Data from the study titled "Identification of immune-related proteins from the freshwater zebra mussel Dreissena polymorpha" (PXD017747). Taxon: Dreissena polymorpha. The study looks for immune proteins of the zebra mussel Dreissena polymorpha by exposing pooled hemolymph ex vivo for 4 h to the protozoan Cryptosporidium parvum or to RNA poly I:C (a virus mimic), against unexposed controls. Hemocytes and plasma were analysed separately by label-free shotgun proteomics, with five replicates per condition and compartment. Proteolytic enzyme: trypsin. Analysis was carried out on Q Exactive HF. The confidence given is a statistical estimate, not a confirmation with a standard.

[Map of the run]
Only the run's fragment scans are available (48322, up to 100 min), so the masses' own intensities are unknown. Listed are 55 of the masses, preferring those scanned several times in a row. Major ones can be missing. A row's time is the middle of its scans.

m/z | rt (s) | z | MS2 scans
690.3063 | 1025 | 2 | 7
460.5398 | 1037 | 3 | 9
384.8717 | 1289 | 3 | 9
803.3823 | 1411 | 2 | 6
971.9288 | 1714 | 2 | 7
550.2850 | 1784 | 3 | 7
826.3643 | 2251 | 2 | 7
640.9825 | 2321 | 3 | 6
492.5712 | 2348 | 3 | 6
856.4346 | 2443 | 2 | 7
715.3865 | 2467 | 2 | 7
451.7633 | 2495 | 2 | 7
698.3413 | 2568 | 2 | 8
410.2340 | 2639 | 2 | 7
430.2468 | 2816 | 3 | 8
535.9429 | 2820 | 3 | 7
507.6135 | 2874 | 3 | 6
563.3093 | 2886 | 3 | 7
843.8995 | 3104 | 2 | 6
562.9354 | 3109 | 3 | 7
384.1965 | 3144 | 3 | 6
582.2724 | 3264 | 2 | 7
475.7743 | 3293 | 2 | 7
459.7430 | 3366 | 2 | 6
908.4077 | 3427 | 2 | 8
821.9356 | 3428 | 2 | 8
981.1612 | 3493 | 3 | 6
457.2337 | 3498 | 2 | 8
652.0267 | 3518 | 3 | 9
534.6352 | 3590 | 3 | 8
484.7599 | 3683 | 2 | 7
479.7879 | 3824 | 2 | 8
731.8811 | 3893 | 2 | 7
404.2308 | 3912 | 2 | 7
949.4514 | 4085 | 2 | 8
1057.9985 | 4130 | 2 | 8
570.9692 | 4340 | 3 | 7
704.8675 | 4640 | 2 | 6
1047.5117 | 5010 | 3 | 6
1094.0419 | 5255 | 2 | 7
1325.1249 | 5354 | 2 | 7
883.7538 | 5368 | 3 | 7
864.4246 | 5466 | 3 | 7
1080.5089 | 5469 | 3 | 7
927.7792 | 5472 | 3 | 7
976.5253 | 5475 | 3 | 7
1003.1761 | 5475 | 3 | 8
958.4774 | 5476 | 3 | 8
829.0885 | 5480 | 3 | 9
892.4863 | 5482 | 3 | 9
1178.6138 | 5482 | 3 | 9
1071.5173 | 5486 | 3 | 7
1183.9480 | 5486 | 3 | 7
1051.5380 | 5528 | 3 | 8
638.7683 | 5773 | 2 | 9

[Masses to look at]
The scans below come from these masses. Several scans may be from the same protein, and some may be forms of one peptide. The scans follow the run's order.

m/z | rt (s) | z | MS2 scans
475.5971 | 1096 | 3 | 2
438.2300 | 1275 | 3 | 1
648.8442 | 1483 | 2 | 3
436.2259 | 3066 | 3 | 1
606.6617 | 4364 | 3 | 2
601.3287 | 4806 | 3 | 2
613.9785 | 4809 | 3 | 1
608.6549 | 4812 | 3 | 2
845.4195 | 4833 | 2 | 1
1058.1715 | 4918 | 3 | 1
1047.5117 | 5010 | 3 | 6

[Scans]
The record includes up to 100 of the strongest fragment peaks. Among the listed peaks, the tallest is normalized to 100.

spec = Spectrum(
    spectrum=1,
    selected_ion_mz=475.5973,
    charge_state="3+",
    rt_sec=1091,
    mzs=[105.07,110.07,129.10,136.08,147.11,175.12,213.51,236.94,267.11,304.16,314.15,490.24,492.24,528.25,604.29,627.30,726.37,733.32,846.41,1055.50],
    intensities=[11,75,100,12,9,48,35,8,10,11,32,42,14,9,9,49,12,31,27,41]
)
Assignments: 129.10 b2++; 110.07 H immonium; 627.30 y4+; 175.12 y1+; 490.24 y3+; 1055.50 y9+; 314.15 y4++; 726.37 y5+; 304.16 y2+; 528.25 y9++
Leading candidate: KKIGSGQVHWER 99%
From: Alpha-2-macroglobulin (DPMN_107739, A0A9D4K7I7)

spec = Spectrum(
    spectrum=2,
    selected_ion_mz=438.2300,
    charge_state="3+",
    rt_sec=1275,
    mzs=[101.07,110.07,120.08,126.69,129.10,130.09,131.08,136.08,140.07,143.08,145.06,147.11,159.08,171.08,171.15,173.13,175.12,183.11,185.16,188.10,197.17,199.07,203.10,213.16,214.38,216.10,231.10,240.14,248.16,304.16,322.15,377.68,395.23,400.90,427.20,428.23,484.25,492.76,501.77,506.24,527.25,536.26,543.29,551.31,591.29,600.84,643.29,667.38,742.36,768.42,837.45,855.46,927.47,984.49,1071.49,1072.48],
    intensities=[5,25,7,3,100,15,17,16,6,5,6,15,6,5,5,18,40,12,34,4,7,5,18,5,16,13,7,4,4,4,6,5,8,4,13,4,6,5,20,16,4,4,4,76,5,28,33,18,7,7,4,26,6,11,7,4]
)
Assignments: 175.12 y1+; 643.29 y4+; 110.07 H immonium; 506.24 y3+; 427.20 y6-NH3++; 1071.49 y9+; 742.36 y5+; 322.15 y4++; 101.07 Q immonium; 304.16 y2+; 527.25 y9-H2O++; 536.26 y9++
Leading candidate: KIGSGQVHW(+15.99)ER 75%
From: Alpha-2-macroglobulin (DPMN_107739, A0A9D4K7I7), if the peptide is right

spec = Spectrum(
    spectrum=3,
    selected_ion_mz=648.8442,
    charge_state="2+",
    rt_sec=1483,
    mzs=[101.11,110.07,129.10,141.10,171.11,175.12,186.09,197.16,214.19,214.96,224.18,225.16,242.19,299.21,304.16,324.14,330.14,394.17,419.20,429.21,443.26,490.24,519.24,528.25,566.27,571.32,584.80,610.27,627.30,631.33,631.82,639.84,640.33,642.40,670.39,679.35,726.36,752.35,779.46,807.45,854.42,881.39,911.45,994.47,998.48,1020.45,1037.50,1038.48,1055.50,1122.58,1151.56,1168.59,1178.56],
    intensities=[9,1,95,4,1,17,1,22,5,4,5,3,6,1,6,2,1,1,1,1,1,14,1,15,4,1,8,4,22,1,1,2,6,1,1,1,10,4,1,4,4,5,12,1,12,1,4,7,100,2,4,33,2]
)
Relative to scan 1, the neutral mass is about 128.10 Da lighter. Shared peaks include that scan's y1+, y2+, y3+, y4+, y5+, y9+ and y9++.
Assignments: 1055.50 y9+; 1168.59 y10+; 627.30 y4+; 175.12 y1+; 528.25 y9++; 490.24 y3+; 911.45 y7+; 998.48 y8+; 726.36 y5+; 101.11 a1+; 584.80 y10++; 1038.48 y9-NH3+; 304.16 y2+; 242.19 b2+; 640.33 precursor-NH3++; 214.19 a2+; 224.18 b2-H2O+; 1037.50 y9-H2O+; 807.45 b8+; 610.27 y4-NH3+; 1151.56 y10-NH3+; 854.42 y6+; 225.16 b2-NH3+; 639.84 precursor-H2O++; 324.14 internal HW; 330.14 internal GSGQ; 110.07 H immonium; 171.11 internal IG; 670.39 b7+; 519.24 y9-H2O++; 443.26 b5+; 571.32 b6+; 299.21 b3+; 186.09 internal GQ; 419.20 y6-NH3++
Leading candidate: KIGSGQVHWER 99%
From: Alpha-2-macroglobulin (DPMN_107739, A0A9D4K7I7)

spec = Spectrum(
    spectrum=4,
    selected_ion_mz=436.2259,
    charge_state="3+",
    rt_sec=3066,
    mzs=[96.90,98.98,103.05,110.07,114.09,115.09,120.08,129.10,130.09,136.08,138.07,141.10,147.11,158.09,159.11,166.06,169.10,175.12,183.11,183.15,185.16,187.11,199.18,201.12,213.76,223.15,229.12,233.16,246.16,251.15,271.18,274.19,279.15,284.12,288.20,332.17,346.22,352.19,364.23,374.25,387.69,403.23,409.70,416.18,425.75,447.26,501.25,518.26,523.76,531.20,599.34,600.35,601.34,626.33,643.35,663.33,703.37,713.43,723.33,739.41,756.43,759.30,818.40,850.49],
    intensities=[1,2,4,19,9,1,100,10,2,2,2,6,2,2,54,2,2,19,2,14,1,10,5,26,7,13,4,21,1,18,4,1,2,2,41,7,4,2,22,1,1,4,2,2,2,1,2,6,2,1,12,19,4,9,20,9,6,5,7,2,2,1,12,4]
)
Assignments: 120.08 F immonium; 288.20 y2+; 233.16 a2+; 175.12 y1+; 818.40 y6+; 518.26 y4+; 703.37 y5+; 271.18 y2-NH3+; 403.23 y3+; 409.70 y6++; 523.76 y8++; 416.18 internal DK(+57.02)D; 158.09 y1-NH3+; 352.19 y5++; 531.20 internal DK(+57.02)DD
Leading candidate: FIDIDK(+57.02)DDLR 75%
From: Alpha-2-macroglobulin (DPMN_107739, A0A9D4K7I7), if the peptide is right

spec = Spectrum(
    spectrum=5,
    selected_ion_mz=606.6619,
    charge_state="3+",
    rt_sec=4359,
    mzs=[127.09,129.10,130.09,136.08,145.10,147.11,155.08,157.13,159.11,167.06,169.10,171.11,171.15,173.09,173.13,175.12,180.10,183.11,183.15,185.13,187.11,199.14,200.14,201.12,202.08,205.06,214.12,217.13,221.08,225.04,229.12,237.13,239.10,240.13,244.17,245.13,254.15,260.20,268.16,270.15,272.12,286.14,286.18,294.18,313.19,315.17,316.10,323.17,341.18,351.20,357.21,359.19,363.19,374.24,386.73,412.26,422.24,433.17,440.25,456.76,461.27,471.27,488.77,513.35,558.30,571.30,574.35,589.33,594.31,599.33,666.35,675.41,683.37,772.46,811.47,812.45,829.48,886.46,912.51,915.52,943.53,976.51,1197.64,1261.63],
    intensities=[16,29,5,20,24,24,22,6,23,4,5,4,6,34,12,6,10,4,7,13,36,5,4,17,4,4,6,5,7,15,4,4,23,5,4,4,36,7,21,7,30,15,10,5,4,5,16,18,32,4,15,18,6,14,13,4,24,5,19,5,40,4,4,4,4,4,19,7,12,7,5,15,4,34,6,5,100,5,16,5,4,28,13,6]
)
Assignments: 829.48 y8+; 461.27 y4+; 187.11 internal VS; 254.15 b3-H2O+; 772.46 y7+; 173.09 b2+; 341.18 b4-H2O+; 272.12 internal VGD; 129.10 y1-H2O+; 976.51 y9+; 145.10 a2+; 147.11 y1+; 159.11 internal VS-CO; 155.08 b2-H2O+; 268.16 internal VSV-H2O; 574.35 y5+; 440.25 b5-H2O+; 359.19 b4+; 201.12 internal TV; 912.51 y9-CH4SO+; 675.41 y6+; 286.14 internal GDI; 357.21 y3-NH3+; 374.24 y3+; 1197.64 y12-CH4SO+; 386.73 y7++; 173.13 internal TV-CO; 594.31 y11-NH3++; 286.18 internal VSV; 260.20 y2+; 171.15 internal VV-CO; 811.47 y8-H2O+; 1261.63 y12+; 130.09 y1-NH3+; 315.17 internal LSN; 169.10 internal VS-H2O; 812.45 y8-NH3+; 199.14 internal VV; 456.76 y9-CH4SO++; 202.08 internal SN; 183.11 internal TV-H2O; 205.06 internal M(+15.99)G; 229.12 internal DI; 488.77 y9++; 244.17 a3+
Leading candidate: ATVSVVGDIM(+15.99)GPTLSNLK 99%
From: Alpha-2-macroglobulin (DPMN_107739, A0A9D4K7I7)

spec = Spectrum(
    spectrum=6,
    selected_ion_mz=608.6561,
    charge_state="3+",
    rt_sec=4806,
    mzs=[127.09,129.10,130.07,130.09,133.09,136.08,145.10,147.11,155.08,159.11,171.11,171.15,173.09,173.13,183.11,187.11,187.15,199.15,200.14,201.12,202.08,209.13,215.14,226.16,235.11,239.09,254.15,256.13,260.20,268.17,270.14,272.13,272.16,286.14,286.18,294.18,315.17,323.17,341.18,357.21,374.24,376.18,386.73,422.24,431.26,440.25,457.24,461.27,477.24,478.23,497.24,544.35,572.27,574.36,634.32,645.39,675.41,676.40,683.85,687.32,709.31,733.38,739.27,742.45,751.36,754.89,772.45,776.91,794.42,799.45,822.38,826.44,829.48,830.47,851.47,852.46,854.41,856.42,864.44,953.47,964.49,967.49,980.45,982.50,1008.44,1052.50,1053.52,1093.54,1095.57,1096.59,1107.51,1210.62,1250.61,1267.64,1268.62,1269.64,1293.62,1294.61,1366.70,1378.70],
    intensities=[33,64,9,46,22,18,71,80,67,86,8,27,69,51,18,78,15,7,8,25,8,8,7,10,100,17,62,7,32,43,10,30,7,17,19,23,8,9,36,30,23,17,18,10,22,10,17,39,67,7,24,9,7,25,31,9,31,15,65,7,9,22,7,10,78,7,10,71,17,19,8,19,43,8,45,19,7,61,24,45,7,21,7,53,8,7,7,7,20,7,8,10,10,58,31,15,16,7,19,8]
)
Relative to scan 5, this peptide measures about 5.98 Da heavier. Recurring here: that scan's y1+, y2+, y3+, y4+, y5+, y7+, y7++ and y8+.
Assignments: 159.11 internal VS-CO; 147.11 y1+; 187.11 internal VS; 751.36 b8+; 776.91 y15++; 145.10 a2+; 173.09 b2+; 155.08 b2-H2O+; 683.85 y13++; 129.10 y1-H2O+; 254.15 b3-H2O+; 1267.64 y12+; 173.13 internal TV-CO; 130.09 y1-NH3+; 829.48 y8+; 268.17 internal VSV-H2O; 461.27 y4+; 341.18 b4-H2O+; 260.20 y2+; 634.32 y12++; 357.21 y3-NH3+; 171.15 internal VV-CO; 574.36 y5+; 201.12 internal TV; 864.44 b9+; 374.24 y3+; 733.38 y14++; 1366.70 y13+; 826.44 y16++; 286.18 internal VSV; 386.73 y7++; 183.11 internal TV-H2O; 187.15 internal TL-CO; 1210.62 y11+; 440.25 b5-H2O+; 772.45 y7+; 1250.61 b13+; 315.17 internal LSN; 202.08 internal SN; 215.14 internal TL; 256.13 internal GPT; 1052.50 b11+; 199.15 internal VV
Leading candidate: ATVSVVGDIMGPTLSNLK, carrying a sodium ion in place of a proton (+21.982 Da) at an undetermined site 90%
From: Alpha-2-macroglobulin (DPMN_107739, A0A9D4K7I7)

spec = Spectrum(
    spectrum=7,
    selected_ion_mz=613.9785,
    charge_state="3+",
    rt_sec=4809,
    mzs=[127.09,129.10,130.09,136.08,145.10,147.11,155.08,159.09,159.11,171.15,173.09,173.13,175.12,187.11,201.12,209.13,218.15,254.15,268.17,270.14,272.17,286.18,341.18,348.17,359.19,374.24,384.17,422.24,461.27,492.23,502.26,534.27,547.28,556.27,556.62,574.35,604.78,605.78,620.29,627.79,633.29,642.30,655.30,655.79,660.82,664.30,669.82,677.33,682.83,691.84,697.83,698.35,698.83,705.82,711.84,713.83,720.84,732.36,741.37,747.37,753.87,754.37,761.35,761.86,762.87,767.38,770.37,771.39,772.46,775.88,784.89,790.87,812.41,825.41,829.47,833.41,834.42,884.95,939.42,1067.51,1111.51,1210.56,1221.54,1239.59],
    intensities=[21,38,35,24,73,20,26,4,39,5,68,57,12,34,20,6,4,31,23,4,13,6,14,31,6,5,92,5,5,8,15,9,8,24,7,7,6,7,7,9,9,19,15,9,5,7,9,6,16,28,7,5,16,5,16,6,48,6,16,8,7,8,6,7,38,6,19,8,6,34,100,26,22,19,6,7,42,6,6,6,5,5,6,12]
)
Compared with scan 6, the neutral mass is about 15.97 Da heavier. Shared peaks include that scan's b2+, y1+, y3+, y4+, y5+, y7+ and y8+. Moved by the same mass, divided by the ion's charge: scan 6's y12++ to 642.30, y13++ to 691.84, y14++ to 741.37, y15++ to 784.89, y16++ to 834.42.
Assignments: 784.89 y15++; 145.10 a2+; 173.09 b2+; 173.13 internal TV-CO; 834.42 y16++; 159.11 internal VS-CO; 129.10 y1-H2O+; 130.09 y1-NH3+; 187.11 internal VS; 775.88 y15-H2O++; 254.15 b3-H2O+; 691.84 y13++; 155.08 b2-H2O+; 268.17 internal VSV-H2O; 147.11 y1+; 201.12 internal TV; 642.30 y12++; 825.41 y16-H2O++; 741.37 y14++; 682.83 y13-H2O++; 341.18 b4-H2O+; 633.29 y12-H2O++; 556.62 y16+++; 574.35 y5+; 359.19 b4+; 884.95 y17++; 829.47 y8+; 604.78 y11-H2O++; 286.18 internal VSV; 732.36 y14-H2O++; 772.46 y7+; 374.24 y3+; 461.27 y4+
Leading candidate: ATVSVVGDIMGPTLSNLK and a calcium ion in place of two protons (+37.947 Da), position not fixed by the fragments 90%
From: Alpha-2-macroglobulin (DPMN_107739, A0A9D4K7I7)

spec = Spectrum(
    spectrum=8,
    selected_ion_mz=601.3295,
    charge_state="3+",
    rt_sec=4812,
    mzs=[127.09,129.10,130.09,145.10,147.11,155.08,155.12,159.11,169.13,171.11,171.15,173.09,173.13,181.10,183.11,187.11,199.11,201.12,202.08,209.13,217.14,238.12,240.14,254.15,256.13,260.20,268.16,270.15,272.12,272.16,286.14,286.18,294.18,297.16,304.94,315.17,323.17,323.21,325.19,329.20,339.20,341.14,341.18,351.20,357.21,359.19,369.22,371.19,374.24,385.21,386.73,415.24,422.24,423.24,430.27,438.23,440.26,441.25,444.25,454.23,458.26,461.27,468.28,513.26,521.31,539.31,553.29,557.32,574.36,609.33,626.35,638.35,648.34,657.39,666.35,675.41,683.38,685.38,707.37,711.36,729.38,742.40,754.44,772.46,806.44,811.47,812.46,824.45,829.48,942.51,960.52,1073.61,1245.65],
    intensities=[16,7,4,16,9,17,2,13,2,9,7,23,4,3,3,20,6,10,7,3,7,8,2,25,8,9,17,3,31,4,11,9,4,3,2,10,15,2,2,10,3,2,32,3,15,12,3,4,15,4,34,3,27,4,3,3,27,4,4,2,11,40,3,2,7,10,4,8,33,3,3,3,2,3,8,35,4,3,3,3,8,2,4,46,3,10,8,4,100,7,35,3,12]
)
Relative to scan 5, this peptide measures about 16.00 Da lighter. The peaks in common include that scan's y2+, y3+, y4+, y5+, y6+, y7+, y7++ and y8+. Moved by the same mass: that scan's y9+ to 960.52, y12+ to 1245.65.
Assignments: 829.48 y8+; 772.46 y7+; 461.27 y4+; 960.52 y9+; 675.41 y6+; 386.73 y7++; 574.36 y5+; 341.18 b4-H2O+; 272.12 internal VGD; 254.15 b3-H2O+; 173.09 b2+; 187.11 internal VS; 155.08 b2-H2O+; 268.16 internal VSV-H2O; 145.10 a2+; 374.24 y3+; 357.21 y3-NH3+; 159.11 internal VS-CO; 1245.65 y12+; 359.19 b4+; 458.26 b5+; 286.14 internal GDI; 201.12 internal TV; 329.20 y6-H2O++; 811.47 y8-H2O+; 539.31 b6-H2O+; 315.17 internal LSN; 260.20 y2+; 147.11 y1+; 171.11 internal PT-CO; 286.18 internal VSV; 812.46 y8-NH3+; 729.38 b8+; 238.12 internal GPT-H2O; 256.13 internal GPT; 202.08 internal SN; 942.51 y9-H2O+; 129.10 y1-H2O+; 199.11 internal PT; 272.16 b3+; 385.21 internal VGDI; 444.25 y4-NH3+; 173.13 internal TV-CO; 754.44 y7-H2O+; 824.45 b9-H2O+; 371.19 internal VVGD; 130.09 y1-NH3+; 181.10 internal PT-H2O; 297.16 internal LSN-H2O; 369.22 internal GPTL; 430.27 a5+; 626.35 internal PTLSNL; 657.39 y6-H2O+; 806.44 y16-H2O++; 1073.61 y10+; 415.24 y8++; 711.36 b8-H2O+; 183.11 internal TV-H2O; 513.26 internal PTLSN
Leading candidate: ATVSVVGDIMGPTLSNLK 99%
From: Alpha-2-macroglobulin (DPMN_107739, A0A9D4K7I7)

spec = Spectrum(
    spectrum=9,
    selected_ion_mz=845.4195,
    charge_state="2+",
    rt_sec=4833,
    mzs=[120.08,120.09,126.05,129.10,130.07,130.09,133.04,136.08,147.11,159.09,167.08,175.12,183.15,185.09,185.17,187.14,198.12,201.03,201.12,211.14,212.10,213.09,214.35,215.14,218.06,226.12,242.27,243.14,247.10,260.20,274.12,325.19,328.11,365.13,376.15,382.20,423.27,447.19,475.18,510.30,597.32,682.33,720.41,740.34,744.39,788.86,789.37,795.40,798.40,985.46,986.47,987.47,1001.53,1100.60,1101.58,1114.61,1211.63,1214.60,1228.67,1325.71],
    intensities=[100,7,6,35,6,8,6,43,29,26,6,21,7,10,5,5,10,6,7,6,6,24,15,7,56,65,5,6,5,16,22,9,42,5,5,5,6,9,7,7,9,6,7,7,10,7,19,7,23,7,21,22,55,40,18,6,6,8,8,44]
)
Assignments: 120.08 F immonium; 226.12 internal PQ; 218.06 b2+; 1001.53 y9+; 1325.71 y12+; 136.08 Y immonium; 1100.60 y10+; 129.10 y1-H2O+; 147.11 y1+; 260.20 y2+; 198.12 internal PQ-CO; 744.39 y6+; 325.19 internal PQV; 597.32 y5+; 130.09 y1-NH3+; 1228.67 y11+; 201.12 internal TV; 510.30 y4+; 1211.63 y11-NH3+; 133.04 C(cam) immonium; 423.27 y3+; 365.13 b3+
Leading candidate: GC(+57.02)FPQVGTVFSSYLK 99%
From: Alpha-2-macroglobulin (DPMN_107739, A0A9D4K7I7)

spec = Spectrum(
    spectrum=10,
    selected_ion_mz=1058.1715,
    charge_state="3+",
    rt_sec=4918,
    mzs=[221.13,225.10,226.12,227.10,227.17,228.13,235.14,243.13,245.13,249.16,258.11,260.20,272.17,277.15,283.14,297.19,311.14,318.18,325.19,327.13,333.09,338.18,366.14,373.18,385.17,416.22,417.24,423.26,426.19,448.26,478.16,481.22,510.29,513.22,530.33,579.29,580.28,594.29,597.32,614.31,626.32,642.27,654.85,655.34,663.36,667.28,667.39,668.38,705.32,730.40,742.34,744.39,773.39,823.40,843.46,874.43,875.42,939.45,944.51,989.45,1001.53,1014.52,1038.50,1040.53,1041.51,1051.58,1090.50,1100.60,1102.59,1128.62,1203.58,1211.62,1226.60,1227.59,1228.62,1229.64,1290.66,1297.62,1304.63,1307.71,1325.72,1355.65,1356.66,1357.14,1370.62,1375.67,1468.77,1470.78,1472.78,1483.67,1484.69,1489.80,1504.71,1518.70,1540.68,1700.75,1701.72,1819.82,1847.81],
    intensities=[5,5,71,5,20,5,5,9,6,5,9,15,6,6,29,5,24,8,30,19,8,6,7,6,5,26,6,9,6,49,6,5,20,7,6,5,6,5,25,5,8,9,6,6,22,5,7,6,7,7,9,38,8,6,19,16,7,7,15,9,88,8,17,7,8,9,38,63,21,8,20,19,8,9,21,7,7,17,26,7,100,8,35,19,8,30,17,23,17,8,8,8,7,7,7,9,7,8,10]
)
Against scan 9, the neutral mass is about 1482.67 Da heavier. The peaks in common include that scan's y2+, y3+, y4+, y5+, y6+, y9+, y10+ and y12+. Shifted by that mass: that scan's b2+ to 1700.75 (b15+ here), b3+ to 1847.81 (b16+ here).
Assignments: 1325.72 y12+; 1001.53 y9+; 1100.60 y10+; 744.39 y6+; 325.19 internal PQV; 597.32 y5+; 663.36 y12++; 510.29 y4+; 843.46 y7+; 1211.62 y11-NH3+; 1297.62 b11+; 1472.78 y13+; 944.51 y8+; 260.20 y2+; 1847.81 b16+; 1700.75 b15+; 423.26 y3+; 742.34 b13++; 1483.67 b13+; 1041.51 b9+; 333.09 internal DGC(+57.02); 1226.60 y22-NH3++; 1504.71 b27-H2O++; 1540.68 b14+; 1307.71 y12-H2O+; 478.16 internal SGDW(+31.99); 338.18 internal LSH; 654.85 y12-NH3++; 481.22 internal SHQQ
Leading candidate: ISGDW(+31.99)ILSHQQADGC(+57.02)FPQVGTVFSSYLK 75%
From: Alpha-2-macroglobulin (DPMN_107739, A0A9D4K7I7), if the peptide is right

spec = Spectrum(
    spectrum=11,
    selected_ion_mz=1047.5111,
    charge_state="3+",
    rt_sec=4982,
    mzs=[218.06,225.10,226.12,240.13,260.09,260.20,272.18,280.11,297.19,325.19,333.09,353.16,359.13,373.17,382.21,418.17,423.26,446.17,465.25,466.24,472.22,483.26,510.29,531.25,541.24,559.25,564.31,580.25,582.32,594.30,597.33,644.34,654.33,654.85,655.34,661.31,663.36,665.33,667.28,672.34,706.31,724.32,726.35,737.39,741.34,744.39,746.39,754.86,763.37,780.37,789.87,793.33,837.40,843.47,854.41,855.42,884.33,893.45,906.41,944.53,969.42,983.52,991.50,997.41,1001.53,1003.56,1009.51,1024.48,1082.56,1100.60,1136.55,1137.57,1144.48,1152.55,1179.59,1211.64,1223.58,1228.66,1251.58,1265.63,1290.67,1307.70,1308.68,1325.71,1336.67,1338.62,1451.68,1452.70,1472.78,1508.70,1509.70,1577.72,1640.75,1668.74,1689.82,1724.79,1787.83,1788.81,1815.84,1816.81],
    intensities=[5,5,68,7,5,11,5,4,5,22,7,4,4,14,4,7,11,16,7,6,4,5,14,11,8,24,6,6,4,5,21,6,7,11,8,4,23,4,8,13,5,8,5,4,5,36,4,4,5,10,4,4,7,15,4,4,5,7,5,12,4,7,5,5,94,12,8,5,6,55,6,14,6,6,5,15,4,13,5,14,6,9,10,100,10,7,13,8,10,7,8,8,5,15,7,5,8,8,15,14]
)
Compared with scan 9, the neutral mass is about 1450.69 Da heavier. Recurring here: scan 9's y3+, y4+, y5+, y6+, y9+, y10+, y11+ and y12+. Moved by the same mass: that scan's b2+ to 1668.74 (b15+ here).
Assignments: 1325.71 y12+; 1001.53 y9+; 226.12 internal PQ; 1100.60 y10+; 744.39 y6+; 559.25 b5+; 663.36 y12++; 325.19 internal PQV; 597.33 y5+; 446.17 internal SGDW; 1211.64 y11-NH3+; 843.47 y7+; 1668.74 b15+; 373.17 b4+; 1137.57 b10+; 510.29 y4+; 1265.63 b11+; 1451.68 b13+; 672.34 b6+; 1228.66 y11+; 654.85 y12-NH3++; 531.25 a5+; 423.26 y3+; 260.20 y2+; 1472.78 y13+; 1308.68 y12-NH3+; 1336.67 b12+; 1307.70 y12-H2O+; 1787.83 y16-NH3+; 1009.51 b9+; 1509.70 b14+ isotope; 541.24 b5-H2O+; 1508.70 b14+; 333.09 internal DGC(+57.02); 654.33 b6-H2O+; 983.52 y9-H2O+; 1689.82 y15+; 240.13 b3-H2O+; 644.34 a6+; 466.24 internal LSHQ; 260.09 internal SGD; 991.50 b9-H2O+; 1640.75 a15+; 225.10 internal SH; 218.06 internal GC(+57.02); 483.26 internal PQVGT; 726.35 b13++; 359.13 internal GDW; 754.86 b14++; 382.21 internal PQVG; 472.22 internal GDWI; 582.32 internal PQVGTV; 353.16 internal SHQ
Leading candidate: ISGDWILSHQQADGC(+57.02)FPQVGTVFSSYLK 99%
From: Alpha-2-macroglobulin (DPMN_107739, A0A9D4K7I7)

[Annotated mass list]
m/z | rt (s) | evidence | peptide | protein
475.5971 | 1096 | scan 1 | KKIGSGQVHWER | Alpha-2-macroglobulin (A0A9D4K7I7)
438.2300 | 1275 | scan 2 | KIGSGQVHW(+15.99)ER (uncertain) | Alpha-2-macroglobulin (A0A9D4K7I7), if the peptide is right
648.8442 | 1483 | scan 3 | KIGSGQVHWER | Alpha-2-macroglobulin (A0A9D4K7I7)
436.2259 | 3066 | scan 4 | FIDIDK(+57.02)DDLR (uncertain) | Alpha-2-macroglobulin (A0A9D4K7I7), if the peptide is right
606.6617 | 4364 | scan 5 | ATVSVVGDIM(+15.99)GPTLSNLK | Alpha-2-macroglobulin (A0A9D4K7I7)
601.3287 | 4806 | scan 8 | ATVSVVGDIMGPTLSNLK | Alpha-2-macroglobulin (A0A9D4K7I7)
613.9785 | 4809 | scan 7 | ATVSVVGDIMGPTLSNLK plus a calcium ion in place of two protons (+37.947 Da), site not determined | Alpha-2-macroglobulin (A0A9D4K7I7)
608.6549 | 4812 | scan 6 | ATVSVVGDIMGPTLSNLK, carrying a sodium ion in place of a proton (+21.982 Da) at an undetermined site | Alpha-2-macroglobulin (A0A9D4K7I7)
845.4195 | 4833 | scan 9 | GC(+57.02)FPQVGTVFSSYLK | Alpha-2-macroglobulin (A0A9D4K7I7)
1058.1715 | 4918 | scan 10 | ISGDW(+31.99)ILSHQQADGC(+57.02)FPQVGTVFSSYLK (uncertain) | Alpha-2-macroglobulin (A0A9D4K7I7), if the peptide is right
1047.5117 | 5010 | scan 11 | ISGDWILSHQQADGC(+57.02)FPQVGTVFSSYLK | Alpha-2-macroglobulin (A0A9D4K7I7)

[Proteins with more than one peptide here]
- Scans 1, 3, 5, 6, 7, 8, 9 and 11: 5 peptides of Alpha-2-macroglobulin (DPMN_107739, A0A9D4K7I7). These scans cover residues 1091-1108, 1211-1238 and 1318-1329 of its 1786 residues. Scans 2, 4 and 10 may belong here too.